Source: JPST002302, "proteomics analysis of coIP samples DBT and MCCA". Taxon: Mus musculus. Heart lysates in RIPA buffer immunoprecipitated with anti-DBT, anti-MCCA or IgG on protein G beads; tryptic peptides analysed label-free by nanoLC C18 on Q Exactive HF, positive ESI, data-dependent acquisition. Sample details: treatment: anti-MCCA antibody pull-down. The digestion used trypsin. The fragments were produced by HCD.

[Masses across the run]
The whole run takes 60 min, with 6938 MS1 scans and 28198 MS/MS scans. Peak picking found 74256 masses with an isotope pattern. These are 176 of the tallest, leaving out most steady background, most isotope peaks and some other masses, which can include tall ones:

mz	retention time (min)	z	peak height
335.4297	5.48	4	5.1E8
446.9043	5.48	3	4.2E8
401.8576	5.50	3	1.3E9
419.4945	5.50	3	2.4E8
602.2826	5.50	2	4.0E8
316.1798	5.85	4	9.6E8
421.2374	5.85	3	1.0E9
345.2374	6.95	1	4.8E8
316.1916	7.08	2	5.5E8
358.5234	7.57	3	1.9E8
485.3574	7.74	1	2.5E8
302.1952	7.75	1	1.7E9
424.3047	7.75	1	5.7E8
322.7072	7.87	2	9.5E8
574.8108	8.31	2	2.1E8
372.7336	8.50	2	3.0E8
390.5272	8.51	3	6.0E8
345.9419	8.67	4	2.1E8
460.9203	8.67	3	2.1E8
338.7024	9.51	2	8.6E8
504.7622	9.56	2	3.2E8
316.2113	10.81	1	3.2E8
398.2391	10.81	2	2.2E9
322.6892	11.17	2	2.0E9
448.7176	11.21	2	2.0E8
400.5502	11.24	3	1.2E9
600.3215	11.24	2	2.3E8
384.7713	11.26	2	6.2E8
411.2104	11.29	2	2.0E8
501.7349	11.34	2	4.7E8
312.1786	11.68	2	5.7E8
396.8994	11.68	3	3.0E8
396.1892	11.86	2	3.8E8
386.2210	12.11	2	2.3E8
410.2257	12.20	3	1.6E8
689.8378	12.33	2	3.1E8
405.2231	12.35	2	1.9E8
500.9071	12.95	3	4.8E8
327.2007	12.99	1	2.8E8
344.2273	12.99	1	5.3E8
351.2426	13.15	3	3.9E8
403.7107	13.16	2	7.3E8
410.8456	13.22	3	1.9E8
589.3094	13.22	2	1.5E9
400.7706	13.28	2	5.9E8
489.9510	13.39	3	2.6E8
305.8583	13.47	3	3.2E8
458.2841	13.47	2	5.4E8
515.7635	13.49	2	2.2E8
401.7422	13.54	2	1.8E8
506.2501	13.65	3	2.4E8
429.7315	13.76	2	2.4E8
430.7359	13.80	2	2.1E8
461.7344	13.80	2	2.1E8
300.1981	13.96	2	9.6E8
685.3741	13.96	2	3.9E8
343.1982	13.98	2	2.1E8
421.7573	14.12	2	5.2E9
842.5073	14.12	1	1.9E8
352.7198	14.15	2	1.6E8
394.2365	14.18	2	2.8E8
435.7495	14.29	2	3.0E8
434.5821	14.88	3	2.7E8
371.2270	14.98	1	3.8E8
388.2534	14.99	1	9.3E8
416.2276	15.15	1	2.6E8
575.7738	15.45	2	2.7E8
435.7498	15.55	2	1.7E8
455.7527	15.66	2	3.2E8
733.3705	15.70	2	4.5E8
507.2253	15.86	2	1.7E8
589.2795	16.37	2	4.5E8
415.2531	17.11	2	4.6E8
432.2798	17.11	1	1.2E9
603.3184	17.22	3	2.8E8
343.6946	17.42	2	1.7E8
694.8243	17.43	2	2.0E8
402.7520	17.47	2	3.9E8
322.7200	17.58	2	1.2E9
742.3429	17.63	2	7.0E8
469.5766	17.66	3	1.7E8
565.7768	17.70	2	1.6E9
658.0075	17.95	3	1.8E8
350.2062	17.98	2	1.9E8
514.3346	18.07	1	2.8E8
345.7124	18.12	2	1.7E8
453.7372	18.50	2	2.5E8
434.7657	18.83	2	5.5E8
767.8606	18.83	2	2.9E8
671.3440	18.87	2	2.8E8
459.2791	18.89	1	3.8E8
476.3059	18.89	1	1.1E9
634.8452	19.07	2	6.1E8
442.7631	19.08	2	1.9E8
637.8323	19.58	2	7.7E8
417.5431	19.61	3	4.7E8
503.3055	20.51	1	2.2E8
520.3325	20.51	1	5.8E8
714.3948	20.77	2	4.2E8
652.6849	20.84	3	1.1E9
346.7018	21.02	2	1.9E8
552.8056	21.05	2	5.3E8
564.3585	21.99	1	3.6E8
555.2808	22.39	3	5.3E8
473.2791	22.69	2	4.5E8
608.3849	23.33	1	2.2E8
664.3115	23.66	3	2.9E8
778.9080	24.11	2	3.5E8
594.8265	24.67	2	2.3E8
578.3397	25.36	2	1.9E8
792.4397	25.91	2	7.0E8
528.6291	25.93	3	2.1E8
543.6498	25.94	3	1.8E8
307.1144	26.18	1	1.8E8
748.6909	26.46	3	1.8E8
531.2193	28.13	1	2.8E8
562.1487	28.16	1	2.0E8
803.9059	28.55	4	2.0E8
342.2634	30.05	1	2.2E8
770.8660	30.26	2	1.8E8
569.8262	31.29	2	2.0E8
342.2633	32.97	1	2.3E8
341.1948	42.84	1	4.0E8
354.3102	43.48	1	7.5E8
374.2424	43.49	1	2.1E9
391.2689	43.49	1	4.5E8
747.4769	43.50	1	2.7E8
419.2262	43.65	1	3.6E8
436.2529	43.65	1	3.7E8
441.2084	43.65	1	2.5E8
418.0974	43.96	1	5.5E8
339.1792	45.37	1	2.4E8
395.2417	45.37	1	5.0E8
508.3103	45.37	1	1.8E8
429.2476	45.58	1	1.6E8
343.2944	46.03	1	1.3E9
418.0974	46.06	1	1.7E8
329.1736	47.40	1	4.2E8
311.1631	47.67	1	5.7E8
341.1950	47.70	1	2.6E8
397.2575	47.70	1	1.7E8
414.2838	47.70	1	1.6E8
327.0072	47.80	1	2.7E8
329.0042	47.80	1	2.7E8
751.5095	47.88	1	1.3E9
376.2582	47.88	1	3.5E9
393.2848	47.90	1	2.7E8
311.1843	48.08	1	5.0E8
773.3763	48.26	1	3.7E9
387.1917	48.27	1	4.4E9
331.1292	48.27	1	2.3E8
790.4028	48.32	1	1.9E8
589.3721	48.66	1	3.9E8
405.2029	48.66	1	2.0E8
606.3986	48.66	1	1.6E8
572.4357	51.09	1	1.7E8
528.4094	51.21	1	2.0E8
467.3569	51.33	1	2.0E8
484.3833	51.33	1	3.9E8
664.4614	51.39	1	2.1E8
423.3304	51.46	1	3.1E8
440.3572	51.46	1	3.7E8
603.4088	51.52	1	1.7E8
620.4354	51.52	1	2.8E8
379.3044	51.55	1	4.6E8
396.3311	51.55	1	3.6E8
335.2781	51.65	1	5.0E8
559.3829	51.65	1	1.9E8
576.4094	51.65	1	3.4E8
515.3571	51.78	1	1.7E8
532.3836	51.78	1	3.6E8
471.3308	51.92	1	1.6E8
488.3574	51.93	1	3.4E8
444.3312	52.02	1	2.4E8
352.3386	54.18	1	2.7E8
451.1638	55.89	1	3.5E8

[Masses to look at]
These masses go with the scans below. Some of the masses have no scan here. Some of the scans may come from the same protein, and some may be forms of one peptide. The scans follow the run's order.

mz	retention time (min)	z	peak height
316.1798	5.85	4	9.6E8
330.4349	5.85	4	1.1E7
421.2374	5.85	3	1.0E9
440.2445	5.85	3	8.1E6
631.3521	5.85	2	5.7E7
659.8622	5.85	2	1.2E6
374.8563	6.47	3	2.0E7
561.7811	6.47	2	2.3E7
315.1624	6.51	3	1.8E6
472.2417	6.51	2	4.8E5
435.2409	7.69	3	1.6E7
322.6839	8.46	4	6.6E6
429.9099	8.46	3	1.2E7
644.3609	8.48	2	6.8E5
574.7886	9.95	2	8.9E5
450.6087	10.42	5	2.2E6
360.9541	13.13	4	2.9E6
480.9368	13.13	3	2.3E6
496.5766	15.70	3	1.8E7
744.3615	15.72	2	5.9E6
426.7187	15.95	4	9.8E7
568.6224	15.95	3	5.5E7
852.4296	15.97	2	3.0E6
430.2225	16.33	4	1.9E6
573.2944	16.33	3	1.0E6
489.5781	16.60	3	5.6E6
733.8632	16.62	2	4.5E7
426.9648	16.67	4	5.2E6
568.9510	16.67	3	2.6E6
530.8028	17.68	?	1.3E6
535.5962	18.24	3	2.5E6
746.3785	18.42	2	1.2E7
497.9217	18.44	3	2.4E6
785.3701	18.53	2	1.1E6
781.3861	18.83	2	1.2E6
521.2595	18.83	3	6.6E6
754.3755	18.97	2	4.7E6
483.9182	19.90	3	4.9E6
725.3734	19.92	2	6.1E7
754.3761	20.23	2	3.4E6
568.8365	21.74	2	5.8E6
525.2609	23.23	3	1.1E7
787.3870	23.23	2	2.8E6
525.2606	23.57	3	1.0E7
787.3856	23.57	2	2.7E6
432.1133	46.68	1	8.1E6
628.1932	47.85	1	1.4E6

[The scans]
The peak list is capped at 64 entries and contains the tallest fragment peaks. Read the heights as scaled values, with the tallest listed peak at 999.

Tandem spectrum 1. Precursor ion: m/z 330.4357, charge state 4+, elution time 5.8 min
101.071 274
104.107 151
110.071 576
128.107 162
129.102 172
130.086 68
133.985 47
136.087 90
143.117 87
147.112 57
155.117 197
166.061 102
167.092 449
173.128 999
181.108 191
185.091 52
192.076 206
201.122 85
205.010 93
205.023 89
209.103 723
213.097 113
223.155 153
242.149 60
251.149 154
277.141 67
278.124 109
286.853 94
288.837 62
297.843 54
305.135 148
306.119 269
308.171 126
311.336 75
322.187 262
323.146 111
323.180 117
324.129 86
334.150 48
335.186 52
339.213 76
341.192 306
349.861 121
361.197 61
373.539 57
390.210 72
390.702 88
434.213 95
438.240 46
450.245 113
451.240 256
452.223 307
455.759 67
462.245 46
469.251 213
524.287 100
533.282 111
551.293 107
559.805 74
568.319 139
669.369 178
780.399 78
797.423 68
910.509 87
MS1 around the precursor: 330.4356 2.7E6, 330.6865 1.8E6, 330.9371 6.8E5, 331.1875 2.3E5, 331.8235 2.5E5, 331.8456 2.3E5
Peak labels: 147.112 y(1)+ +K, 341.192 y(2)+ +H[Carbamidomethyl], 469.251 y(3)+ +Q, 568.319 y(4)+ +V, 669.369 y(5)+ +T, 335.186 y(5)++, 797.423 y(6)+ +Q, 910.509 y(7)+ +I, 455.759 y(7)++, 524.287 y(8)++ +H, 349.861 y(8)+++, 559.805 y(9)++ +A, 373.539 y(9)+++, 201.122 b(2)+ +TV, 129.102 y(1)-H2O+, 130.086 y(1)-NH3+, 323.180 y(2)-H2O+, 451.240 y(3)-H2O+, 452.223 y(3)-NH3+, 551.293 y(4)-NH3+, 780.399 y(6)-NH3+, 390.210 y(6)-H2O++, 390.702 y(6)-NH3++, 173.128 a(2)+, 308.171 internal VAH, 322.187 internal AHI, 450.245 internal AHIQ, 101.071 imm. Q, 110.071 imm. H
Sequence: TVAHIQTVQH[Carbamidomethyl]K (0.90)
Source protein: Long-chain specific acyl-CoA dehydrogenase, mitochondrial (Acadl, P51174)

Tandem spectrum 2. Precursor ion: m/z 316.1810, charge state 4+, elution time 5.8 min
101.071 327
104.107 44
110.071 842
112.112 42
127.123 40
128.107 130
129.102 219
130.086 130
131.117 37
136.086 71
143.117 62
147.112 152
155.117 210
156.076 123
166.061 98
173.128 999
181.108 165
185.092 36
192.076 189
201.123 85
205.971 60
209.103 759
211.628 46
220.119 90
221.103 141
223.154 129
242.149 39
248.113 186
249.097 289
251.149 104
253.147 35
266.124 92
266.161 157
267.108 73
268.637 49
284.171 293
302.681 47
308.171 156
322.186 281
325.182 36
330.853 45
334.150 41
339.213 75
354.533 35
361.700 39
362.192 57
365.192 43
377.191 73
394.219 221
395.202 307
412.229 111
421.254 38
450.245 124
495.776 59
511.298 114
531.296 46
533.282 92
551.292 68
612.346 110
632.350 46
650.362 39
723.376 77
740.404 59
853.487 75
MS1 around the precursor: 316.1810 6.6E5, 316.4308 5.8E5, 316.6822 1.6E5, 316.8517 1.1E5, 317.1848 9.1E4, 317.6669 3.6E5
Against scan 1, the neutral mass is about 57.02 Da lighter. Recurring here: scan 1's b(2)+ and y(1)+. Shifted by that mass: that scan's y(2)+ to 284.171, y(3)+ to 412.229, y(4)+ to 511.298, y(5)+ to 612.346, y(6)+ to 740.404.
Peak labels: 147.112 y(1)+ +K, 284.171 y(2)+ +H, 412.229 y(3)+ +Q, 511.298 y(4)+ +V, 612.346 y(5)+ +T, 740.404 y(6)+ +Q, 853.487 y(7)+ +I, 495.776 y(8)++ +H, 330.853 y(8)+++, 531.296 y(9)++ +A, 354.533 y(9)+++, 201.123 b(2)+ +TV, 650.362 b(6)+, 129.102 y(1)-H2O+, 130.086 y(1)-NH3+, 266.161 y(2)-H2O+, 394.219 y(3)-H2O+, 395.202 y(3)-NH3+, 723.376 y(6)-NH3+, 361.700 y(6)-H2O++, 362.192 y(6)-NH3++, 632.350 b(6)-H2O+, 173.128 a(2)+, 181.108 internal AH-CO, 209.103 internal AH, 223.154 internal HI-CO, 242.149 internal IQ, 251.149 internal HI, 266.124 internal QH, 308.171 internal VAH, 322.186 internal AHI, 365.192 internal VQH, 421.254 internal VAHI, 450.245 internal AHIQ, 101.071 imm. Q, 110.071 imm. H
Sequence: TVAHIQTVQHK (0.99)
Source protein: Long-chain specific acyl-CoA dehydrogenase, mitochondrial (Acadl, P51174)

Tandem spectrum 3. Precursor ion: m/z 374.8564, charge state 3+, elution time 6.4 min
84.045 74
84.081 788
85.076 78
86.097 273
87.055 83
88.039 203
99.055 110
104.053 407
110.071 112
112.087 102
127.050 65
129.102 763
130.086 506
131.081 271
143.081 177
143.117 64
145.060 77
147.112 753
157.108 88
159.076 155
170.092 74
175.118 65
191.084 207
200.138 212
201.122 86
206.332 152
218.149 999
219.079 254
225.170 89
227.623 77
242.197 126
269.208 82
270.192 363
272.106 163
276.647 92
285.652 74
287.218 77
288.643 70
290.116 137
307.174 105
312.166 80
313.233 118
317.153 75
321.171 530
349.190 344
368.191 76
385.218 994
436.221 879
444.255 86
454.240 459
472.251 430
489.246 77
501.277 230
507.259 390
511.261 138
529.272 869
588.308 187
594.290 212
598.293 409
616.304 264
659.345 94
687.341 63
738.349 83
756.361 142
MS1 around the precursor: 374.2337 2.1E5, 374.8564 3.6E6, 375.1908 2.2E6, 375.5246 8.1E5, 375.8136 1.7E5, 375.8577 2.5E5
Peak labels: 147.112 y(1)+ +K, 218.149 y(2)+ +A, 349.190 y(3)+ +M, 436.221 y(4)+ +S, 507.259 y(5)+ +A, 594.290 y(6)+ +S, 738.349 y(8)+ +SG, 270.192 b(2)+ +RL, 385.218 b(3)+ +D, 472.251 b(4)+ +S, 529.272 b(5)+ +G, 616.304 b(6)+ +S, 687.341 b(7)+ +A, 129.102 y(1)-H2O+, 130.086 y(1)-NH3+, 200.138 y(2)-H2O+, 201.122 y(2)-NH3+, 489.246 y(5)-H2O+, 288.643 y(6)-H2O++, 317.153 y(7)-H2O++, 368.191 b(3)-NH3+, 454.240 b(4)-H2O+, 227.623 b(4)-H2O++, 511.261 b(5)-H2O+, 598.293 b(6)-H2O+, 756.361 b(8)-H2O+, 242.197 a(2)+, 444.255 a(4)+, 501.277 a(5)+, 588.308 a(6)+, 659.345 a(7)+, 127.050 internal SG-H2O, 131.081 internal SA-CO, 145.060 internal SG, 159.076 internal SA, 191.084 internal SM-CO, 219.079 internal SM, 272.106 internal ASM-H2O, 290.116 internal ASM, 84.081 imm. K-NH3, 86.097 imm. L/I, 88.039 imm. D, 104.053 imm. M, 112.087 imm. R-NH3
Sequence: RLDSGSASMAK (0.99)
Source protein: Long-chain specific acyl-CoA dehydrogenase, mitochondrial (Acadl, P51174)

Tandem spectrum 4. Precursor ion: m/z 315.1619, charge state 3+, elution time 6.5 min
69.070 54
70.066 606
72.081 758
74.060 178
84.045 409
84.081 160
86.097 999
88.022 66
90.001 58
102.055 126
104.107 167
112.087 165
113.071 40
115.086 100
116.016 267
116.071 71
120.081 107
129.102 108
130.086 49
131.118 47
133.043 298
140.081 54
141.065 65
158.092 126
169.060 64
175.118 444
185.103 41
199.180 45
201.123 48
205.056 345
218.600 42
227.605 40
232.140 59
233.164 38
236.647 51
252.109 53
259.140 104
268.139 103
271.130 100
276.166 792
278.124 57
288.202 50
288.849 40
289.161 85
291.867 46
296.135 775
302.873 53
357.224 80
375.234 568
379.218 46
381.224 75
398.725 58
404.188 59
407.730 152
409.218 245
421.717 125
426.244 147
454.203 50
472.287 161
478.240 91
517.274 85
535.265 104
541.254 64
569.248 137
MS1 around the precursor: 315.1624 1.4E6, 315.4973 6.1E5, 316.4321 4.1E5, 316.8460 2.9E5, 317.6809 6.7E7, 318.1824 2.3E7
Peak labels: 175.118 y(1)+ +R, 276.166 y(2)+ +T, 375.234 y(3)+ +V, 535.265 y(4)+ +C[Carbamidomethyl], 268.139 y(4)++, 421.717 y(6)++ +H[Carbamidomethyl]I, 296.135 b(2)+ +TH[Carbamidomethyl], 409.218 b(3)+ +I, 569.248 b(4)+ +C[Carbamidomethyl], 158.092 y(1)-NH3+, 259.140 y(2)-NH3+, 357.224 y(3)-H2O+, 278.124 b(2)-H2O+, 74.060 a(1)+, 381.224 a(3)+, 541.254 a(4)+, 201.123 internal VT, 72.081 imm. V, 86.097 imm. L/I, 112.087 imm. R-NH3, 133.043 imm. C(cam)
Sequence: TH[Carbamidomethyl]IC[Carbamidomethyl]VTR (0.90)
Source protein: Long-chain specific acyl-CoA dehydrogenase, mitochondrial (Acadl, P51174)

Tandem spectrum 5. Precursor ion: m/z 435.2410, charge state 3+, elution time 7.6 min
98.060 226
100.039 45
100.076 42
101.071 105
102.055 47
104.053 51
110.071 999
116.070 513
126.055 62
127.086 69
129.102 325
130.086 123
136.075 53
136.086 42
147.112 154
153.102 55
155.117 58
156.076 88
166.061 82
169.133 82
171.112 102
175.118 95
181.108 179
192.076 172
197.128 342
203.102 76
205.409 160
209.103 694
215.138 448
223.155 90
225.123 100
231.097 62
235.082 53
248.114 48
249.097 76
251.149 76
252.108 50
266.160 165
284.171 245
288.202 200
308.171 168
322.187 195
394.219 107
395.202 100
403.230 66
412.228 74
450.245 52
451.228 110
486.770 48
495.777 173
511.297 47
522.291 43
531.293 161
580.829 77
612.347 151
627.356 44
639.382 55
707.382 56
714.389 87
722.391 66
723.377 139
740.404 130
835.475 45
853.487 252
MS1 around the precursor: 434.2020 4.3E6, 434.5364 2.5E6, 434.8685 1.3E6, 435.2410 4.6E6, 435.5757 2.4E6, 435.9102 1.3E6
Against scan 2, the neutral mass is about 42.01 Da heavier. Shared peaks include that scan's y(2)+, y(3)+, y(4)+, y(5)+, y(6)+, y(7)+, y(8)++ and y(9)++.
Peak labels: 147.112 y(1)+ +K, 284.171 y(2)+ +H, 412.228 y(3)+ +Q, 511.297 y(4)+ +V, 612.347 y(5)+ +T, 740.404 y(6)+ +Q, 853.487 y(7)+ +I, 495.777 y(8)++ +H, 531.293 y(9)++ +A, 580.829 y(10)++ +V, 451.228 b(4)+, 129.102 y(1)-H2O+, 130.086 y(1)-NH3+, 266.160 y(2)-H2O+, 394.219 y(3)-H2O+, 395.202 y(3)-NH3+, 722.391 y(6)-H2O+, 723.377 y(6)-NH3+, 835.475 y(7)-H2O+, 486.770 y(8)-H2O++, 522.291 y(9)-H2O++, 225.123 b(2)-H2O+, 116.070 a(1)+, 215.138 a(2)+, 171.112 internal VA, 181.108 internal AH-CO, 209.103 internal AH, 223.155 internal HI-CO, 251.149 internal HI, 308.171 internal VAH, 322.187 internal AHI, 450.245 internal AHIQ, 101.071 imm. Q, 110.071 imm. H
Sequence: [Acetyl]-TVAHIQTVQHK (0.90)
Source protein: Long-chain specific acyl-CoA dehydrogenase, mitochondrial (Acadl, P51174)

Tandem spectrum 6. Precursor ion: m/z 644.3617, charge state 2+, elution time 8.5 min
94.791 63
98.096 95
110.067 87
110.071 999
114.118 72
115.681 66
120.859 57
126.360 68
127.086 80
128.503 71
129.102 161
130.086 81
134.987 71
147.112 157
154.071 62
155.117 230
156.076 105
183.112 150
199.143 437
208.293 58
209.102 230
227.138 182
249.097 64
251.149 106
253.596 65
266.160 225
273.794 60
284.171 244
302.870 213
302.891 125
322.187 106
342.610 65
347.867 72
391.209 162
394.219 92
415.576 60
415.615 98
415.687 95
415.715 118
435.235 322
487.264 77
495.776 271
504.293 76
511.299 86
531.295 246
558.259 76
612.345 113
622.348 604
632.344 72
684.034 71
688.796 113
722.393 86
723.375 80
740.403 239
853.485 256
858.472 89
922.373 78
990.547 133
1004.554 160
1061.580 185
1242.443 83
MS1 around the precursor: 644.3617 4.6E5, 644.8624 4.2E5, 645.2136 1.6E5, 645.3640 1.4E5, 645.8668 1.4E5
Against scan 2, this peptide measures about 26.01 Da heavier. Shared peaks include that scan's y(1)+, y(2)+, y(4)+, y(5)+, y(6)+, y(7)+, y(8)++ and y(9)++. Shifted by that mass: scan 2's b(2)+ to 227.138.
Peak labels: 147.112 y(1)+ +K, 284.171 y(2)+ +H, 511.299 y(4)+ +VQ, 612.345 y(5)+ +T, 740.403 y(6)+ +Q, 853.485 y(7)+ +I, 990.547 y(8)+ +H, 495.776 y(8)++, 1061.580 y(9)+ +A, 531.295 y(9)++, 227.138 b(2)+ +[Delta:H(2)C(2)]-TV, 435.235 b(4)+ +AH, 1004.554 b(9)+, 129.102 y(1)-H2O+, 130.086 y(1)-NH3+, 266.160 y(2)-H2O+, 394.219 y(3)-H2O+, 722.393 y(6)-H2O+, 723.375 y(6)-NH3+, 487.264 y(8)-NH3++, 199.143 a(2)+, 209.102 internal AH, 251.149 internal HI, 322.187 internal AHI, 110.071 imm. H
Sequence: [Delta:H(2)C(2)]-TVAHIQTVQHK (0.85)
Source protein: Long-chain specific acyl-CoA dehydrogenase, mitochondrial (Acadl, P51174)

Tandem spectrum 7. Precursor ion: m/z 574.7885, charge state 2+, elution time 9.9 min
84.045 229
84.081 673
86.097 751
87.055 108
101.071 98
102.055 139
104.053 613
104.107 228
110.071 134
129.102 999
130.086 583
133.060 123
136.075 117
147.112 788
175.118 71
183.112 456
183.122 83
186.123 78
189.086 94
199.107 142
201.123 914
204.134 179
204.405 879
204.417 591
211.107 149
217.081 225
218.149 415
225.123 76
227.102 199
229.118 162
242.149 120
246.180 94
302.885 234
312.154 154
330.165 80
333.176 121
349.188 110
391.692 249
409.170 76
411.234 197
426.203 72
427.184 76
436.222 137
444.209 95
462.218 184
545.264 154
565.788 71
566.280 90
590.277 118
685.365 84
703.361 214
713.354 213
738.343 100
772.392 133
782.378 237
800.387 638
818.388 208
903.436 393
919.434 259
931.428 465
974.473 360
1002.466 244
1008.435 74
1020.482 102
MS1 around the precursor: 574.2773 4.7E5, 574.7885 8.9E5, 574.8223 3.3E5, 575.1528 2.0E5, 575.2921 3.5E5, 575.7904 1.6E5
Compared with scan 3, the neutral mass is about 26.02 Da heavier. Shared peaks include that scan's y(1)+, y(2)+, y(3)+, y(4)+ and y(8)+. Moved by the same mass: scan 3's b(3)+ to 411.234, b(7)+ to 713.354.
Peak labels: 147.112 y(1)+ +K, 218.149 y(2)+ +A, 349.188 y(3)+ +M, 436.222 y(4)+ +S, 738.343 y(8)+, 427.184 y(9)++ +D, 183.122 b(1)+ +[Delta:H(2)C(2)]-R, 411.234 b(3)+ +LD, 713.354 b(7)+, 800.387 b(8)+ +S, 931.428 b(9)+ +M, 1002.466 b(10)+ +A, 129.102 y(1)-H2O+, 130.086 y(1)-NH3+, 201.123 y(2)-NH3+, 782.378 b(8)-H2O+, 391.692 b(8)-H2O++, 685.365 a(7)+, 772.392 a(8)+, 903.436 a(9)+, 974.473 a(10)+, 565.788 precursor-H2O++, 566.280 precursor-NH3++, 229.118 internal LD, 84.081 imm. K-NH3, 86.097 imm. L/I, 104.053 imm. M
Sequence: [Delta:H(2)C(2)]-RLDSGSASMAK (0.85)
Source protein: Long-chain specific acyl-CoA dehydrogenase, mitochondrial (Acadl, P51174)

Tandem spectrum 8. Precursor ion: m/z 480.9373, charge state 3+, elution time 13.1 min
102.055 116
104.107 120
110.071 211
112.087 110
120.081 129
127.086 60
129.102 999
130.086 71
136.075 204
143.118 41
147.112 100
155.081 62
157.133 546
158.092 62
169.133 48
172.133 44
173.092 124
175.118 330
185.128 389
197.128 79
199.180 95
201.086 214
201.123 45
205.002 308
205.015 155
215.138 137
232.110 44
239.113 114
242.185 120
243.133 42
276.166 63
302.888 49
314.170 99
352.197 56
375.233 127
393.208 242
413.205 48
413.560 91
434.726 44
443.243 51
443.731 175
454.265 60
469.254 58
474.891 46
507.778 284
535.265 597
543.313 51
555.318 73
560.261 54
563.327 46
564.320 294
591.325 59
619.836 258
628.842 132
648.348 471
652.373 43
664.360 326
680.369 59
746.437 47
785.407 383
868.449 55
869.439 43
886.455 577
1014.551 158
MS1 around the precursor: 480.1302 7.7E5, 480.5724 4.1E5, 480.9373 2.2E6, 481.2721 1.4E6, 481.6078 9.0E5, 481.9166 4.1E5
Compared with scan 4, this peptide measures about 497.33 Da heavier. The peaks in common include that scan's y(1)+, y(2)+, y(3)+ and y(4)+.
Peak labels: 175.118 y(1)+ +R, 276.166 y(2)+ +T, 375.233 y(3)+ +V, 535.265 y(4)+ +C[Carbamidomethyl], 648.348 y(5)+ +I, 785.407 y(6)+ +H, 393.208 y(6)++, 886.455 y(7)+ +T, 443.731 y(7)++, 1014.551 y(8)+ +K, 507.778 y(8)++, 564.320 y(9)++ +L, 628.842 y(10)++ +E, 664.360 y(11)++ +A, 443.243 y(11)+++, 185.128 b(2)+ +LA, 314.170 b(3)+ +E, 158.092 y(1)-NH3+, 868.449 y(7)-H2O+, 434.726 y(7)-H2O++, 555.318 y(9)-H2O++, 619.836 y(10)-H2O++, 157.133 a(2)+, 173.092 internal AE-CO, 201.086 internal AE, 201.123 internal VT, 215.138 internal EL-CO, 239.113 internal TH, 242.185 internal LK, 243.133 internal EL, 352.197 internal THI, 102.055 imm. E, 110.071 imm. H, 112.087 imm. R-NH3
Sequence: LAELKTHIC[Carbamidomethyl]VTR (0.99)
Source protein: Long-chain specific acyl-CoA dehydrogenase, mitochondrial (Acadl, P51174)

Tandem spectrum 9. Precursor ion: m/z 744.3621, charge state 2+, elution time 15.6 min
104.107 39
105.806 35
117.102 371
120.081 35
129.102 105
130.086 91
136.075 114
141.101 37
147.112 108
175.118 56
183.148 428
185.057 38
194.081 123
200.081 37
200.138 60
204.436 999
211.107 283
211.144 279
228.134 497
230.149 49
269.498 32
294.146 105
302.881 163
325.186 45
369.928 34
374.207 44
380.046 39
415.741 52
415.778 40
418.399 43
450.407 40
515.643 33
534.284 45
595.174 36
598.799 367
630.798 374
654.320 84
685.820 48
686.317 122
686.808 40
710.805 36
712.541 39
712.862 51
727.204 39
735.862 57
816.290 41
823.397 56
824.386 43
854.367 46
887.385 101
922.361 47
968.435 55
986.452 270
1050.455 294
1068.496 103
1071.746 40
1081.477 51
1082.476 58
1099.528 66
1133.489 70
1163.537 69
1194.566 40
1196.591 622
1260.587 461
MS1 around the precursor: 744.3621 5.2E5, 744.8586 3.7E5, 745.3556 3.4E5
Peak labels: 147.112 y(1)+ +K, 294.146 y(2)+ +M[Oxidation], 887.385 y(8)+, 1050.455 y(9)+ +Y, 1163.537 y(10)+ +I, 1260.587 y(11)+ +P, 630.798 y(11)++, 228.134 b(2)+ +VQ, 325.186 b(3)+ +P, 1081.477 b(10)+, 1194.566 b(11)+ +I, 129.102 y(1)-H2O+, 130.086 y(1)-NH3+, 230.149 y(2)-CH4SO+, 986.452 y(9)-CH4SO+, 1099.528 y(10)-CH4SO+, 1196.591 y(11)-CH4SO+, 598.799 y(11)-CH4SO++, 685.820 y(12)-H2O++, 686.317 y(12)-NH3++, 211.107 b(2)-NH3+, 200.138 a(2)+, 374.207 internal PIY, 136.075 imm. Y, 1082.476 b(10)+ iso1
Sequence: VQPIYGGTNEIM[Oxidation]K with a sodium ion in place of a proton (+21.982 Da); the site is not settled (0.90)
Source protein: Long-chain specific acyl-CoA dehydrogenase, mitochondrial (Acadl, P51174)

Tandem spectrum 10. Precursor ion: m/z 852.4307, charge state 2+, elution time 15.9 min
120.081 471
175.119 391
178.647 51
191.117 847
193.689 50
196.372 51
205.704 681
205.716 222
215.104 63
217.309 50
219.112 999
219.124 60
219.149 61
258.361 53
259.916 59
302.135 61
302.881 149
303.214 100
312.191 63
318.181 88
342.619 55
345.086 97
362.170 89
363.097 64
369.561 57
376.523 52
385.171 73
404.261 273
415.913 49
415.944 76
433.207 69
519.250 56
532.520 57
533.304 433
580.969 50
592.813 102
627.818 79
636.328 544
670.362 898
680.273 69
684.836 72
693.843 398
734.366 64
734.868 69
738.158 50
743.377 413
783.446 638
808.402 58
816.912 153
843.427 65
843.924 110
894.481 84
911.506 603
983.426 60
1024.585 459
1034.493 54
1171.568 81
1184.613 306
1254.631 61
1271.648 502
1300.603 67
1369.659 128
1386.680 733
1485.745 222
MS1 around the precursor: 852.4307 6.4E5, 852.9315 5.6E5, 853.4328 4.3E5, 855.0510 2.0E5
Peak labels: 175.119 y(1)+ +R, 303.214 y(2)+ +K, 404.261 y(3)+ +T, 533.304 y(4)+ +E, 670.362 y(5)+ +H, 783.446 y(6)+ +L, 911.506 y(7)+ +Q, 1024.585 y(8)+ +L, 1184.613 y(9)+ +C[Carbamidomethyl], 592.813 y(9)++, 1271.648 y(10)+ +S, 636.328 y(10)++, 1386.680 y(11)+ +D, 693.843 y(11)++, 1485.745 y(12)+ +V, 743.377 y(12)++, 816.912 y(13)++ +F, 219.112 b(2)+ +AF, 318.181 b(3)+ +V, 433.207 b(4)+ +D, 680.273 b(6)+ +SC[Carbamidomethyl], 1034.493 b(9)+ +LQL, 1300.603 b(11)+ +HE, 894.481 y(7)-NH3+, 1254.631 y(10)-NH3+, 627.818 y(10)-NH3++, 1369.659 y(11)-NH3+, 684.836 y(11)-H2O++, 734.366 y(12)-H2O++, 734.868 y(12)-NH3++, 808.402 y(13)-NH3++, 191.117 a(2)+, 843.427 precursor-H2O++, 843.924 precursor-NH3++, 215.104 internal VD, 302.135 internal VDS, 345.086 internal DSC[Carbamidomethyl]-H2O, 362.170 internal FVD, 363.097 internal DSC[Carbamidomethyl], 120.081 imm. F
Sequence: AFVDSC[Carbamidomethyl]LQLHETKR (0.99)
Source protein: Long-chain specific acyl-CoA dehydrogenase, mitochondrial (Acadl, P51174)

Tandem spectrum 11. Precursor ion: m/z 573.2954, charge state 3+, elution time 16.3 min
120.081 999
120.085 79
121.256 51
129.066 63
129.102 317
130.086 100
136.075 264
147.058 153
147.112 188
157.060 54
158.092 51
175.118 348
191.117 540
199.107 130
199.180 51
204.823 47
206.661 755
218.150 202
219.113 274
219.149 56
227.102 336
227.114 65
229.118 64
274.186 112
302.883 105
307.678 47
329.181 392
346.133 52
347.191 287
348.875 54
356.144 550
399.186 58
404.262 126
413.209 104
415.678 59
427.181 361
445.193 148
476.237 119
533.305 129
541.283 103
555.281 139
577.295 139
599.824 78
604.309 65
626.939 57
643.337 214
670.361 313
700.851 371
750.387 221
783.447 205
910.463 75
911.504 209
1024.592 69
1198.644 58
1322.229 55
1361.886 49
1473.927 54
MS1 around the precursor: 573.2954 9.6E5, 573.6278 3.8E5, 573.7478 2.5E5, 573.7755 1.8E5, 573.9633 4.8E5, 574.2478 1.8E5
Compared with scan 10, the neutral mass is about 14.02 Da heavier. Shared peaks include that scan's b(2)+, y(1)+, y(3)+, y(4)+, y(5)+, y(6)+, y(7)+ and y(8)+. Moved by the same mass, divided by the ion's charge: that scan's y(9)+ to 1198.644, y(9)++ to 599.824, y(10)++ to 643.337, y(11)++ to 700.851, y(12)++ to 750.387.
Peak labels: 175.118 y(1)+ +R, 404.262 y(3)+ +TK, 533.305 y(4)+ +E, 670.361 y(5)+ +H, 783.447 y(6)+ +L, 911.504 y(7)+ +Q, 1024.592 y(8)+ +L, 1198.644 y(9)+ +C[Propionamide], 599.824 y(9)++, 643.337 y(10)++ +S, 700.851 y(11)++ +D, 750.387 y(12)++ +V, 219.113 b(2)+ +AF, 158.092 y(1)-NH3+, 191.117 a(2)+, 120.081 imm. F
Sequence: AFVDSC[Propionamide]LQLHETKR (0.90)
Source protein: Long-chain specific acyl-CoA dehydrogenase, mitochondrial (Acadl, P51174)

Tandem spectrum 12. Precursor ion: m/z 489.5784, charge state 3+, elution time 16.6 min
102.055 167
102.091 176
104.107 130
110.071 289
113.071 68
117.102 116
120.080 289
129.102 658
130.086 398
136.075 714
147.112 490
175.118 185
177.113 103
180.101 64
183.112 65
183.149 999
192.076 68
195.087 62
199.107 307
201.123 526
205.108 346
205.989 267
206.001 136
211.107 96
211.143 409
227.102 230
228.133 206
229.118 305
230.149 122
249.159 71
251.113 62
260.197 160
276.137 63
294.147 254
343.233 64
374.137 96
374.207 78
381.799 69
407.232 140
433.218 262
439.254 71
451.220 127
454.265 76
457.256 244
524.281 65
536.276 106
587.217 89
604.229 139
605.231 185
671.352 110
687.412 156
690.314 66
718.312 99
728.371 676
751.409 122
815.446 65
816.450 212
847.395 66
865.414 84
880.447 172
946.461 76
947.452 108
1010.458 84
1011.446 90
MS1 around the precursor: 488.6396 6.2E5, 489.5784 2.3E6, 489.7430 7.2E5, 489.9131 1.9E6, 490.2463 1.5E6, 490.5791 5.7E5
Peak labels: 147.112 y(1)+ +K, 294.147 y(2)+ +M[Oxidation], 407.232 y(3)+ +I, 536.276 y(4)+ +E, 865.414 y(8)+, 229.118 b(2)+ +VQ[Deamidated], 439.254 b(4)+ +PI, 129.102 y(1)-H2O+, 130.086 y(1)-NH3+, 230.149 y(2)-CH4SO+, 276.137 y(2)-H2O+, 343.233 y(3)-CH4SO+, 847.395 y(8)-H2O+, 1010.458 y(9)-H2O+, 1011.446 y(9)-NH3+, 211.107 b(2)-H2O+, 201.123 a(2)+, 374.207 internal PIY, 102.055 imm. E, 136.075 imm. Y
Sequence: VQ[Deamidated]PIYGGTNEIM[Oxidation]K (0.85)
Source protein: Long-chain specific acyl-CoA dehydrogenase, mitochondrial (Acadl, P51174)

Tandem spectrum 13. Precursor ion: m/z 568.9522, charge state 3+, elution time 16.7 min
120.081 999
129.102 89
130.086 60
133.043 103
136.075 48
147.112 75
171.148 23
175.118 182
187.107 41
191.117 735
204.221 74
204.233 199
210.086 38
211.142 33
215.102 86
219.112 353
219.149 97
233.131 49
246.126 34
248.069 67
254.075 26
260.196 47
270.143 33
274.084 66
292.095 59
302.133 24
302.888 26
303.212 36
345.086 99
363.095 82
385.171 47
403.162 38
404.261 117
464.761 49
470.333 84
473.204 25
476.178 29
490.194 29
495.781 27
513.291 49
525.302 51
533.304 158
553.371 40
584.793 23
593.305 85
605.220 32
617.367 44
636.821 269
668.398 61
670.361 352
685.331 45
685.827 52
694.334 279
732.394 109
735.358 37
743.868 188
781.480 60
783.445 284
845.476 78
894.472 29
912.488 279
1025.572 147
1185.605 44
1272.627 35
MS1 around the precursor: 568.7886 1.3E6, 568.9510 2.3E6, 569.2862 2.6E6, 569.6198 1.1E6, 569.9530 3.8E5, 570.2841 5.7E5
Compared with scan 10, this peptide measures about 0.99 Da heavier. The peaks in common include that scan's b(2)+, y(1)+, y(2)+, y(3)+, y(4)+, y(5)+ and y(6)+. Moved by the same mass, divided by the ion's charge: that scan's y(7)+ to 912.488, y(8)+ to 1025.572, y(9)+ to 1185.605, y(9)++ to 593.305, y(10)+ to 1272.627.
Peak labels: 175.118 y(1)+ +R, 303.212 y(2)+ +K, 404.261 y(3)+ +T, 533.304 y(4)+ +E, 670.361 y(5)+ +H, 783.445 y(6)+ +L, 912.488 y(7)+ +Q[Deamidated], 1025.572 y(8)+ +L, 513.291 y(8)++, 1185.605 y(9)+ +C[Carbamidomethyl], 593.305 y(9)++, 1272.627 y(10)+ +S, 636.821 y(10)++, 694.334 y(11)++ +D, 743.868 y(12)++ +V, 219.112 b(2)+ +AF, 894.472 y(7)-H2O+, 584.793 y(9)-NH3++, 685.331 y(11)-H2O++, 685.827 y(11)-NH3++, 735.358 y(12)-NH3++, 191.117 a(2)+, 187.107 internal VD-CO, 215.102 internal VD, 248.069 internal SC[Carbamidomethyl], 302.133 internal VDS, 345.086 internal DSC[Carbamidomethyl]-H2O, 363.095 internal DSC[Carbamidomethyl], 403.162 internal C[Carbamidomethyl]LQ[Deamidated], 476.178 internal DSC[Carbamidomethyl]L, 490.194 internal SC[Carbamidomethyl]LQ[Deamidated], 120.081 imm. F, 133.043 imm. C(cam)
Sequence: AFVDSC[Carbamidomethyl]LQ[Deamidated]LHETKR (0.99)
Source protein: Long-chain specific acyl-CoA dehydrogenase, mitochondrial (Acadl, P51174)

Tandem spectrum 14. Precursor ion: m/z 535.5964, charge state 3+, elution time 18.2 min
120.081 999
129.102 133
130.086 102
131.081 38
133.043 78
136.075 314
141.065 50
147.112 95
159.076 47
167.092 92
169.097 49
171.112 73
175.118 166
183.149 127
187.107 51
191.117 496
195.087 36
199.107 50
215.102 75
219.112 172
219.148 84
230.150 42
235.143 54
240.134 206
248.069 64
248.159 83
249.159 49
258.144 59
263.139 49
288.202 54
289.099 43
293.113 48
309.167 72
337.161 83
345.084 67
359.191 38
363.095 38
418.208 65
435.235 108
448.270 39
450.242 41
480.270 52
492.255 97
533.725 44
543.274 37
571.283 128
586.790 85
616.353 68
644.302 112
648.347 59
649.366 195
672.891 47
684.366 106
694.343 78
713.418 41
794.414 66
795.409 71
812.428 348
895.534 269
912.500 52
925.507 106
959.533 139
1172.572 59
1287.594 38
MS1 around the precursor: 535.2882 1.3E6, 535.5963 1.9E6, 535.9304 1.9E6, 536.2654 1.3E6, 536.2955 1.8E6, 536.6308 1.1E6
Compared with scan 10, this peptide measures about 99.08 Da lighter. The peaks in common include scan 10's b(2)+. Moved by the same mass, divided by the ion's charge: that scan's y(5)+ to 571.283 (y(4)+ here), y(6)+ to 684.366 (y(5)+ here), y(7)+ to 812.428 (y(6)+ here), y(8)+ to 925.507 (y(7)+ here), y(9)++ to 543.274 (y(8)++ here).
Peak labels: 147.112 y(1)+ +K, 248.159 y(2)+ +T, 571.283 y(4)+ +H[Carbamidomethyl]E, 684.366 y(5)+ +L, 812.428 y(6)+ +Q, 925.507 y(7)+ +L, 543.274 y(8)++ +C[Carbamidomethyl], 1172.572 y(9)+ +S, 586.790 y(9)++, 1287.594 y(10)+ +D, 644.302 y(10)++, 219.112 b(2)+ +AF, 129.102 y(1)-H2O+, 130.086 y(1)-NH3+, 230.150 y(2)-H2O+, 359.191 y(3)-H2O+, 794.414 y(6)-H2O+, 191.117 a(2)+, 187.107 internal VD-CO, 215.102 internal VD, 248.069 internal SC[Carbamidomethyl], 345.084 internal DSC[Carbamidomethyl]-H2O, 363.095 internal DSC[Carbamidomethyl], 120.081 imm. F, 133.043 imm. C(cam)
Sequence: AFVDSC[Carbamidomethyl]LQLH[Carbamidomethyl]ETK (0.75)
Source protein: Long-chain specific acyl-CoA dehydrogenase, mitochondrial (Acadl, P51174), if the peptide is right

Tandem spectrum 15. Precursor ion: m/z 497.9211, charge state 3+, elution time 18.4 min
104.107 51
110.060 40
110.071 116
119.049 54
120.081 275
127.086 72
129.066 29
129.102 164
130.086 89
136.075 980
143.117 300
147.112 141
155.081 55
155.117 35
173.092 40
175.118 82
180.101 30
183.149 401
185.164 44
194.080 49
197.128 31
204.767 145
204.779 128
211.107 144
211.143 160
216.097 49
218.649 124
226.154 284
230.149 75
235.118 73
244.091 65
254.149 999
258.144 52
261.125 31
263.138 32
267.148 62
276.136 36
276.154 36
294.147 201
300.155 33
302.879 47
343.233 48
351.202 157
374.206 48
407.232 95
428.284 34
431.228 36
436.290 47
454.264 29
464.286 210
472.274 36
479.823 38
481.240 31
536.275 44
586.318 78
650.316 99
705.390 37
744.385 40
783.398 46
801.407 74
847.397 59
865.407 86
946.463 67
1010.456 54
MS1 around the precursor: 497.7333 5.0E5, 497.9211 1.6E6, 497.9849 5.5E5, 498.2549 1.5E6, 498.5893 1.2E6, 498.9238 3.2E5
Against scan 12, the neutral mass is about 25.03 Da heavier. Shared peaks include scan 12's y(1)+, y(2)+, y(3)+, y(4)+ and y(8)+. Shifted by that mass: scan 12's b(2)+ to 254.149, b(4)+ to 464.286.
Peak labels: 147.112 y(1)+ +K, 294.147 y(2)+ +M[Oxidation], 407.232 y(3)+ +I, 536.275 y(4)+ +E, 650.316 y(5)+ +N, 865.407 y(8)+ +GGT, 254.149 b(2)+ +[Delta:H(2)C(2)]-VQ, 351.202 b(3)+ +P, 464.286 b(4)+ +I, 129.102 y(1)-H2O+, 130.086 y(1)-NH3+, 230.149 y(2)-CH4SO+, 276.136 y(2)-H2O+, 343.233 y(3)-CH4SO+, 472.274 y(4)-CH4SO+, 586.318 y(5)-CH4SO+, 744.385 y(7)-CH4SO+, 801.407 y(8)-CH4SO+, 847.397 y(8)-H2O+, 1010.456 y(9)-H2O+, 226.154 a(2)+, 436.290 a(4)+, 183.149 internal PI-CO, 211.143 internal PI, 216.097 internal TN, 244.091 internal NE, 261.125 internal IM[Oxidation], 374.206 internal PIY, 431.228 internal PIYG, 136.075 imm. Y
Sequence: [Delta:H(2)C(2)]-VQPIYGGTNEIM[Oxidation]K (0.90)
Source protein: Long-chain specific acyl-CoA dehydrogenase, mitochondrial (Acadl, P51174)

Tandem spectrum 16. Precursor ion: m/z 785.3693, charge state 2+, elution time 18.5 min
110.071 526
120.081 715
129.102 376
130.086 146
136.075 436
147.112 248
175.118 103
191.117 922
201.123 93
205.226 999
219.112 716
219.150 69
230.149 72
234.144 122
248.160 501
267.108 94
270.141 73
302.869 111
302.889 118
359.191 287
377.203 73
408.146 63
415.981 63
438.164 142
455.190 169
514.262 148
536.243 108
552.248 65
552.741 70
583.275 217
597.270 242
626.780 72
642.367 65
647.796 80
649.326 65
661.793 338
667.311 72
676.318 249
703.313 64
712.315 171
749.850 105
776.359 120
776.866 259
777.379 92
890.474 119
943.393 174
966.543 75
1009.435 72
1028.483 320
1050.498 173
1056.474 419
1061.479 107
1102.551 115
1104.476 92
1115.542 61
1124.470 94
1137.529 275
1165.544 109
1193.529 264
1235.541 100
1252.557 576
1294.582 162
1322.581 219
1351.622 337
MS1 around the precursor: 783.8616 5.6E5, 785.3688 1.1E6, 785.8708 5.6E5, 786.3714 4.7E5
Peak labels: -
Sequence: no reliable match

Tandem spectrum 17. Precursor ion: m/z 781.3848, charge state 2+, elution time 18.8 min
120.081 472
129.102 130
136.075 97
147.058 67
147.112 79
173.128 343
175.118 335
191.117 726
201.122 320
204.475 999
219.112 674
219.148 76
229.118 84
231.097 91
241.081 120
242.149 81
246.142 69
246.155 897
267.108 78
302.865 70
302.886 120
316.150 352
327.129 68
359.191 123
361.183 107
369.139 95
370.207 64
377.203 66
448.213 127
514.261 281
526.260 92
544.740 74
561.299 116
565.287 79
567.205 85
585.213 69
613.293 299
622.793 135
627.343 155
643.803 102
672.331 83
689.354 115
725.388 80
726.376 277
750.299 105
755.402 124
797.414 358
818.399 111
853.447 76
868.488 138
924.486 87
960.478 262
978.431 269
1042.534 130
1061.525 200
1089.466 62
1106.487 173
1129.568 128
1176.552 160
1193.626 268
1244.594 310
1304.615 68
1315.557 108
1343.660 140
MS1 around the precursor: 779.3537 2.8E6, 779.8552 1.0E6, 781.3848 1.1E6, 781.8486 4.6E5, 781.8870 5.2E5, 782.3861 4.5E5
Relative to scan 11, this peptide measures about 156.11 Da lighter. The peaks in common include scan 11's b(2)+. Moved by the same mass: that scan's y(4)+ to 377.203 (y(3)+ here), y(5)+ to 514.261 (y(4)+ here), y(6)+ to 627.343 (y(5)+ here), y(7)+ to 755.402 (y(6)+ here), y(8)+ to 868.488 (y(7)+ here).
Peak labels: 147.112 y(1)+ +K, 377.203 y(3)+ +ET, 514.261 y(4)+ +H, 627.343 y(5)+ +L, 755.402 y(6)+ +Q, 868.488 y(7)+ +L, 1042.534 y(8)+ +C[Propionamide], 1129.568 y(9)+ +S, 565.287 y(9)++, 1244.594 y(10)+ +D, 622.793 y(10)++, 1343.660 y(11)+ +V, 672.331 y(11)++, 219.112 b(2)+ +AF, 129.102 y(1)-H2O+, 359.191 y(3)-H2O+, 191.117 a(2)+, 120.081 imm. F
Sequence: AFVDSC[Propionamide]LQLHETK (0.90)
Source protein: Long-chain specific acyl-CoA dehydrogenase, mitochondrial (Acadl, P51174)

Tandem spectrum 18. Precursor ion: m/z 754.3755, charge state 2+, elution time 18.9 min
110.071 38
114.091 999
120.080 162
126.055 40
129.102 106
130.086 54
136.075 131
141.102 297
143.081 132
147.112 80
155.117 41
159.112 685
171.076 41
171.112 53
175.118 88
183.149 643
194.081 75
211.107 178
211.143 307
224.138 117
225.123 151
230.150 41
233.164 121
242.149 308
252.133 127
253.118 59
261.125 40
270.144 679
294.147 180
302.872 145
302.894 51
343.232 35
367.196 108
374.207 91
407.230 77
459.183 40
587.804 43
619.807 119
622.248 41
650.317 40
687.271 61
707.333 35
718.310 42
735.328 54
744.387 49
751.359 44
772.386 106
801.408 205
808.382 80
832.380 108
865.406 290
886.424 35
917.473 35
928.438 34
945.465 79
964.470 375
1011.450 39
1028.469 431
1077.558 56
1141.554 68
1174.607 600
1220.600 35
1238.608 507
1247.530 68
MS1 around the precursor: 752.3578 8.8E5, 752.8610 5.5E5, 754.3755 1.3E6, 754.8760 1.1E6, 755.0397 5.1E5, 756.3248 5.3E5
Relative to scan 15, the neutral mass is about 15.99 Da heavier. Shared peaks include scan 15's y(1)+, y(2)+, y(3)+, y(5)+ and y(8)+. Moved by the same mass: scan 15's b(2)+ to 270.144, b(3)+ to 367.196.
Peak labels: 147.112 y(1)+ +K, 294.147 y(2)+ +M[Oxidation], 407.230 y(3)+ +I, 650.317 y(5)+ +NE, 751.359 y(6)+ +T, 808.382 y(7)+ +G, 865.406 y(8)+ +G, 1028.469 y(9)+ +Y, 1141.554 y(10)+ +I, 1238.608 y(11)+ +P, 619.807 y(11)++, 270.144 b(2)+ +[Acetyl]-VQ, 367.196 b(3)+ +P, 129.102 y(1)-H2O+, 130.086 y(1)-NH3+, 230.150 y(2)-CH4SO+, 343.232 y(3)-CH4SO+, 744.387 y(7)-CH4SO+, 801.408 y(8)-CH4SO+, 964.470 y(9)-CH4SO+, 1011.450 y(9)-NH3+, 1077.558 y(10)-CH4SO+, 1174.607 y(11)-CH4SO+, 1220.600 y(11)-H2O+, 587.804 y(11)-CH4SO++, 252.133 b(2)-H2O+, 253.118 b(2)-NH3+, 114.091 a(1)+, 242.149 a(2)+, 183.149 internal PI-CO, 211.143 internal PI, 261.125 internal IM[Oxidation], 374.207 internal PIY, 136.075 imm. Y
Sequence: [Acetyl]-VQPIYGGTNEIM[Oxidation]K (0.70)
Source protein: Long-chain specific acyl-CoA dehydrogenase, mitochondrial (Acadl, P51174), if the peptide is right

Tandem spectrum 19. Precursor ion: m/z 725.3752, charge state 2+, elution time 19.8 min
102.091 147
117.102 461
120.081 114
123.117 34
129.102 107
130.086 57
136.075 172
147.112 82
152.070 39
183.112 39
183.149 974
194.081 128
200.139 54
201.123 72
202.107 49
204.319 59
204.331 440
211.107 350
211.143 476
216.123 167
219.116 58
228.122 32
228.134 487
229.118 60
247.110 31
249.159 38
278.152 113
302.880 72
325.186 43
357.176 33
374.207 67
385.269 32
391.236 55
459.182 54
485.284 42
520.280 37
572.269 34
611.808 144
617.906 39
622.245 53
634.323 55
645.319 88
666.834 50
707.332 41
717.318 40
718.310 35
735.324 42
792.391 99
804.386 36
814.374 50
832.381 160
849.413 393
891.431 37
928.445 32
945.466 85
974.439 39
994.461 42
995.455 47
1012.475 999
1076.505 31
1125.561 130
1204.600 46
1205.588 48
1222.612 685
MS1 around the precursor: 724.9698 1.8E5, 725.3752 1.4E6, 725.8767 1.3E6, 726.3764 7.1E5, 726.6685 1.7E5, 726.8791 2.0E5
Relative to scan 9, this peptide measures about 37.97 Da lighter. Shared peaks include that scan's b(2)+, b(3)+ and y(1)+. Moved by the same mass, divided by the ion's charge: that scan's y(8)+ to 849.413, y(9)+ to 1012.475, y(10)+ to 1125.561, y(11)+ to 1222.612, y(11)++ to 611.808.
Peak labels: 147.112 y(1)+ +K, 278.152 y(2)+ +M, 391.236 y(3)+ +I, 520.280 y(4)+ +E, 634.323 y(5)+ +N, 792.391 y(7)+ +GT, 849.413 y(8)+ +G, 1012.475 y(9)+ +Y, 1125.561 y(10)+ +I, 1222.612 y(11)+ +P, 611.808 y(11)++, 228.134 b(2)+ +VQ, 325.186 b(3)+ +P, 129.102 y(1)-H2O+, 130.086 y(1)-NH3+, 374.207 y(3)-NH3+, 832.381 y(8)-NH3+, 994.461 y(9)-H2O+, 995.455 y(9)-NH3+, 1204.600 y(11)-H2O+, 1205.588 y(11)-NH3+, 666.834 y(12)-H2O++, 211.107 b(2)-NH3+, 200.139 a(2)+, 183.149 internal PI-CO, 211.143 internal PI, 357.176 internal NEI, 136.075 imm. Y
Sequence: VQPIYGGTNEIMK (0.99)
Source protein: Long-chain specific acyl-CoA dehydrogenase, mitochondrial (Acadl, P51174)

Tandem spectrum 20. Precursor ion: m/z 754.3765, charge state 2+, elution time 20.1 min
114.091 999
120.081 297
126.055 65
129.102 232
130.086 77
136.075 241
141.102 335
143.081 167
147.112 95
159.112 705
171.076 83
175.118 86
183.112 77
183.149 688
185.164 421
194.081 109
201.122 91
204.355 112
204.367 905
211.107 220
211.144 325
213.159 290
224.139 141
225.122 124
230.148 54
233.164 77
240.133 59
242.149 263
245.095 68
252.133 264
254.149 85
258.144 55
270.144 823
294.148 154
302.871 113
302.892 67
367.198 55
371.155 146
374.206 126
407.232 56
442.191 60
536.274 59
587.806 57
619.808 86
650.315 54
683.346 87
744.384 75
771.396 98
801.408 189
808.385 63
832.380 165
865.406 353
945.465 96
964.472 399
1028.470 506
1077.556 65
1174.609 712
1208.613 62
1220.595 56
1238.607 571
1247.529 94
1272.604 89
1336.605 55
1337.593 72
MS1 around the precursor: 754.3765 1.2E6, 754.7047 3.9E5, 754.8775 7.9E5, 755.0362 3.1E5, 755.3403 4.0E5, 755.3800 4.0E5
Relative to scan 15, this peptide measures about 16.00 Da heavier. Recurring here: that scan's y(1)+, y(2)+, y(3)+, y(4)+, y(5)+ and y(8)+. Shifted by that mass: scan 15's b(2)+ to 270.144, b(3)+ to 367.198.
Peak labels: 147.112 y(1)+ +K, 294.148 y(2)+ +M[Oxidation], 407.232 y(3)+ +I, 536.274 y(4)+ +E, 650.315 y(5)+ +N, 808.385 y(7)+ +GT, 865.406 y(8)+ +G, 1028.470 y(9)+ +Y, 1238.607 y(11)+ +PI, 619.808 y(11)++, 270.144 b(2)+ +[Acetyl]-VQ, 367.198 b(3)+ +P, 129.102 y(1)-H2O+, 130.086 y(1)-NH3+, 230.148 y(2)-CH4SO+, 744.384 y(7)-CH4SO+, 801.408 y(8)-CH4SO+, 964.472 y(9)-CH4SO+, 1077.556 y(10)-CH4SO+, 1174.609 y(11)-CH4SO+, 1220.595 y(11)-H2O+, 587.806 y(11)-CH4SO++, 252.133 b(2)-H2O+, 114.091 a(1)+, 242.149 a(2)+, 374.206 internal PIY, 136.075 imm. Y
Sequence: [Acetyl]-VQPIYGGTNEIM[Oxidation]K (0.80)
Source protein: Long-chain specific acyl-CoA dehydrogenase, mitochondrial (Acadl, P51174), if the peptide is right

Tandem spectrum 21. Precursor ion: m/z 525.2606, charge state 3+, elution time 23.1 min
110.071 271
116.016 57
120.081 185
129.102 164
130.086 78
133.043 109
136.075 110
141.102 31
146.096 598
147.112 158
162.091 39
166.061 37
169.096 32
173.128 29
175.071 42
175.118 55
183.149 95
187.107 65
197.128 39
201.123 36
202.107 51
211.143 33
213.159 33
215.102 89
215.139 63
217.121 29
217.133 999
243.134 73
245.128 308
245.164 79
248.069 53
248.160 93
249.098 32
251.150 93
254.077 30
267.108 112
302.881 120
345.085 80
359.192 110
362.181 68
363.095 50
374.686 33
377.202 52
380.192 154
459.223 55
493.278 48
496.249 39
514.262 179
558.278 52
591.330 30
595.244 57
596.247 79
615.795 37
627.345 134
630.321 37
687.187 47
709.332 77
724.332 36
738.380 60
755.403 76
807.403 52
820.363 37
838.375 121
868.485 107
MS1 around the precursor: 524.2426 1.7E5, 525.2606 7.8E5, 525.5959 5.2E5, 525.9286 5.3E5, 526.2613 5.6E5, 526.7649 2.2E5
Against scan 17, this peptide measures about 12.00 Da heavier. Shared peaks include that scan's y(1)+, y(3)+, y(4)+, y(5)+, y(6)+ and y(7)+.
Peak labels: 147.112 y(1)+ +K, 248.160 y(2)+ +T, 377.202 y(3)+ +E, 514.262 y(4)+ +H, 627.345 y(5)+ +L, 755.403 y(6)+ +Q, 868.485 y(7)+ +L, 558.278 y(9)++ +SC[Carbamidomethyl], 615.795 y(10)++ +D, 245.128 b(2)+ +[Delta:H(2)C(2)]-AF, 459.223 b(4)+ +VD, 129.102 y(1)-H2O+, 130.086 y(1)-NH3+, 359.192 y(3)-H2O+, 496.249 y(4)-H2O+, 738.380 y(6)-NH3+, 217.133 a(2)+, 187.107 internal VD-CO, 215.102 internal VD, 248.069 internal SC[Carbamidomethyl], 249.098 internal HE-H2O, 251.150 internal LH, 267.108 internal HE, 345.085 internal DSC[Carbamidomethyl]-H2O, 362.181 internal LHE-H2O, 363.095 internal DSC[Carbamidomethyl], 380.192 internal LHE, 110.071 imm. H, 120.081 imm. F, 133.043 imm. C(cam)
Sequence: [Delta:H(2)C(2)]-AFVDSC[Carbamidomethyl]LQLHETK (0.85)
Source protein: Long-chain specific acyl-CoA dehydrogenase, mitochondrial (Acadl, P51174)

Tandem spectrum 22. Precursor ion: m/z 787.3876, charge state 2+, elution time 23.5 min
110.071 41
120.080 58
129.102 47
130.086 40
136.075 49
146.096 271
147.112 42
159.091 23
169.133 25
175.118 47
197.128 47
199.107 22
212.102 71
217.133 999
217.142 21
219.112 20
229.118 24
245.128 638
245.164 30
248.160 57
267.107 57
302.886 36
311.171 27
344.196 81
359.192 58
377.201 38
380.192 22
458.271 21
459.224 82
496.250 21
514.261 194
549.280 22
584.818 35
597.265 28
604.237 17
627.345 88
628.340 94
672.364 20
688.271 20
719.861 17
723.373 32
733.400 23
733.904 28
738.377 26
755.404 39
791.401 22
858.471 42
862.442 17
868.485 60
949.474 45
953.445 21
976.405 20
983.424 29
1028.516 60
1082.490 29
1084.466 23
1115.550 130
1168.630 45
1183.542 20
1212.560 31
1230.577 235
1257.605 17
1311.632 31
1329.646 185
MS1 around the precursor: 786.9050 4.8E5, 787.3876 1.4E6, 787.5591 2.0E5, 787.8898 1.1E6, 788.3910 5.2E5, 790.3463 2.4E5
The same neutral mass as scan 21, in a different charge state and at about the same time. The peaks in common include that scan's b(4)+, y(1)+, y(2)+, y(3)+, y(4)+, y(5)+, y(6)+ and y(7)+.
Peak labels: 147.112 y(1)+ +K, 248.160 y(2)+ +T, 377.201 y(3)+ +E, 514.261 y(4)+ +H, 627.345 y(5)+ +L, 755.404 y(6)+ +Q, 868.485 y(7)+ +L, 1028.516 y(8)+ +C[Carbamidomethyl], 1115.550 y(9)+ +S, 1230.577 y(10)+ +D, 1329.646 y(11)+ +V, 245.128 b(2)+ +[Delta:H(2)C(2)]-AF, 344.196 b(3)+ +V, 459.224 b(4)+ +D, 129.102 y(1)-H2O+, 130.086 y(1)-NH3+, 359.192 y(3)-H2O+, 496.250 y(4)-H2O+, 738.377 y(6)-NH3+, 1212.560 y(10)-H2O+, 1311.632 y(11)-H2O+, 688.271 b(6)-H2O+, 217.133 a(2)+, 267.107 internal HE, 380.192 internal LHE, 110.071 imm. H, 120.080 imm. F
Sequence: [Delta:H(2)C(2)]-AFVDSC[Carbamidomethyl]LQLHETK (0.85)
Source protein: Long-chain specific acyl-CoA dehydrogenase, mitochondrial (Acadl, P51174)

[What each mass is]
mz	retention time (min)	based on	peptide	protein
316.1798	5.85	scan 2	TVAHIQTVQHK	Acadl
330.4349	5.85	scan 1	TVAHIQTVQH[Carbamidomethyl]K	Acadl
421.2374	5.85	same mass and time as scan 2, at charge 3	TVAHIQTVQHK	Acadl
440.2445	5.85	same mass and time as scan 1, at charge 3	TVAHIQTVQH[Carbamidomethyl]K	Acadl
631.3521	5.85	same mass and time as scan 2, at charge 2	TVAHIQTVQHK	Acadl
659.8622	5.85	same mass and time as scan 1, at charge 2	TVAHIQTVQH[Carbamidomethyl]K	Acadl
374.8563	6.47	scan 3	RLDSGSASMAK	Acadl
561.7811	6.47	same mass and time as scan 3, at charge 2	RLDSGSASMAK	Acadl
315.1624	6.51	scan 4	TH[Carbamidomethyl]IC[Carbamidomethyl]VTR	Acadl
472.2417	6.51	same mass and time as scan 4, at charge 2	TH[Carbamidomethyl]IC[Carbamidomethyl]VTR	Acadl
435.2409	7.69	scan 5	[Acetyl]-TVAHIQTVQHK	Acadl
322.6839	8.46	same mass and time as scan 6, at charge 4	[Delta:H(2)C(2)]-TVAHIQTVQHK	Acadl
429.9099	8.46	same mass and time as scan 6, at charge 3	[Delta:H(2)C(2)]-TVAHIQTVQHK	Acadl
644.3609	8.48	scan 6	[Delta:H(2)C(2)]-TVAHIQTVQHK	Acadl
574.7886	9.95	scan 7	[Delta:H(2)C(2)]-RLDSGSASMAK	Acadl
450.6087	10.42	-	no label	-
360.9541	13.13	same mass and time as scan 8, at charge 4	LAELKTHIC[Carbamidomethyl]VTR	Acadl
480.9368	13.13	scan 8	LAELKTHIC[Carbamidomethyl]VTR	Acadl
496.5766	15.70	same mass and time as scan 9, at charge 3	VQPIYGGTNEIM[Oxidation]K plus a sodium ion in place of a proton (+21.982 Da), site not determined	Acadl
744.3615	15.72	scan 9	VQPIYGGTNEIM[Oxidation]K, carrying a sodium ion in place of a proton (+21.982 Da) at an undetermined site	Acadl
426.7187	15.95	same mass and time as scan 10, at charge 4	AFVDSC[Carbamidomethyl]LQLHETKR	Acadl
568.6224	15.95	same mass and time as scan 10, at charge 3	AFVDSC[Carbamidomethyl]LQLHETKR	Acadl
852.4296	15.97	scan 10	AFVDSC[Carbamidomethyl]LQLHETKR	Acadl
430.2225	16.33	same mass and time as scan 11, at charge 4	AFVDSC[Propionamide]LQLHETKR	Acadl
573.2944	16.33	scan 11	AFVDSC[Propionamide]LQLHETKR	Acadl
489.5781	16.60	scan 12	VQ[Deamidated]PIYGGTNEIM[Oxidation]K	Acadl
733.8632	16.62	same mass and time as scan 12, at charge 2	VQ[Deamidated]PIYGGTNEIM[Oxidation]K	Acadl
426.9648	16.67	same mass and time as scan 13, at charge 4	AFVDSC[Carbamidomethyl]LQ[Deamidated]LHETKR	Acadl
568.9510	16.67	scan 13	AFVDSC[Carbamidomethyl]LQ[Deamidated]LHETKR	Acadl
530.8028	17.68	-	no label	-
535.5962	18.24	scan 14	AFVDSC[Carbamidomethyl]LQLH[Carbamidomethyl]ETK (uncertain)	Acadl, if the peptide is right
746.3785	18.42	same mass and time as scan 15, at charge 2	[Delta:H(2)C(2)]-VQPIYGGTNEIM[Oxidation]K	Acadl
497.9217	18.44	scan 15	[Delta:H(2)C(2)]-VQPIYGGTNEIM[Oxidation]K	Acadl
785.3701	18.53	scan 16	no label	-
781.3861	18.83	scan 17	AFVDSC[Propionamide]LQLHETK	Acadl
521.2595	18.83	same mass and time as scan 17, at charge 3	AFVDSC[Propionamide]LQLHETK	Acadl
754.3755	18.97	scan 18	[Acetyl]-VQPIYGGTNEIM[Oxidation]K (uncertain)	Acadl, if the peptide is right
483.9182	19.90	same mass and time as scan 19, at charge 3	VQPIYGGTNEIMK	Acadl
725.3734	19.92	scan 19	VQPIYGGTNEIMK	Acadl
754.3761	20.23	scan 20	[Acetyl]-VQPIYGGTNEIM[Oxidation]K (uncertain)	Acadl, if the peptide is right
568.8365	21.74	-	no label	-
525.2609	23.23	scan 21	[Delta:H(2)C(2)]-AFVDSC[Carbamidomethyl]LQLHETK	Acadl
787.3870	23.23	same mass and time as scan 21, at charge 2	[Delta:H(2)C(2)]-AFVDSC[Carbamidomethyl]LQLHETK	Acadl
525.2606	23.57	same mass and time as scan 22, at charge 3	[Delta:H(2)C(2)]-AFVDSC[Carbamidomethyl]LQLHETK	Acadl
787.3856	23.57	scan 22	[Delta:H(2)C(2)]-AFVDSC[Carbamidomethyl]LQLHETK	Acadl
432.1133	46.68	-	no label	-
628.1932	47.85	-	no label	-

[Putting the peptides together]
- Scans 1, 2, 3, 4, 5, 6, 7, 8, 9, 10, 11, 12, 13, 15, 17, 19, 21 and 22: 7 peptides of Long-chain specific acyl-CoA dehydrogenase, mitochondrial (Acadl, P51174). These scans cover residues 323-369 and 407-419 of its 430 residues. Scans 14, 18 and 20 may belong here too.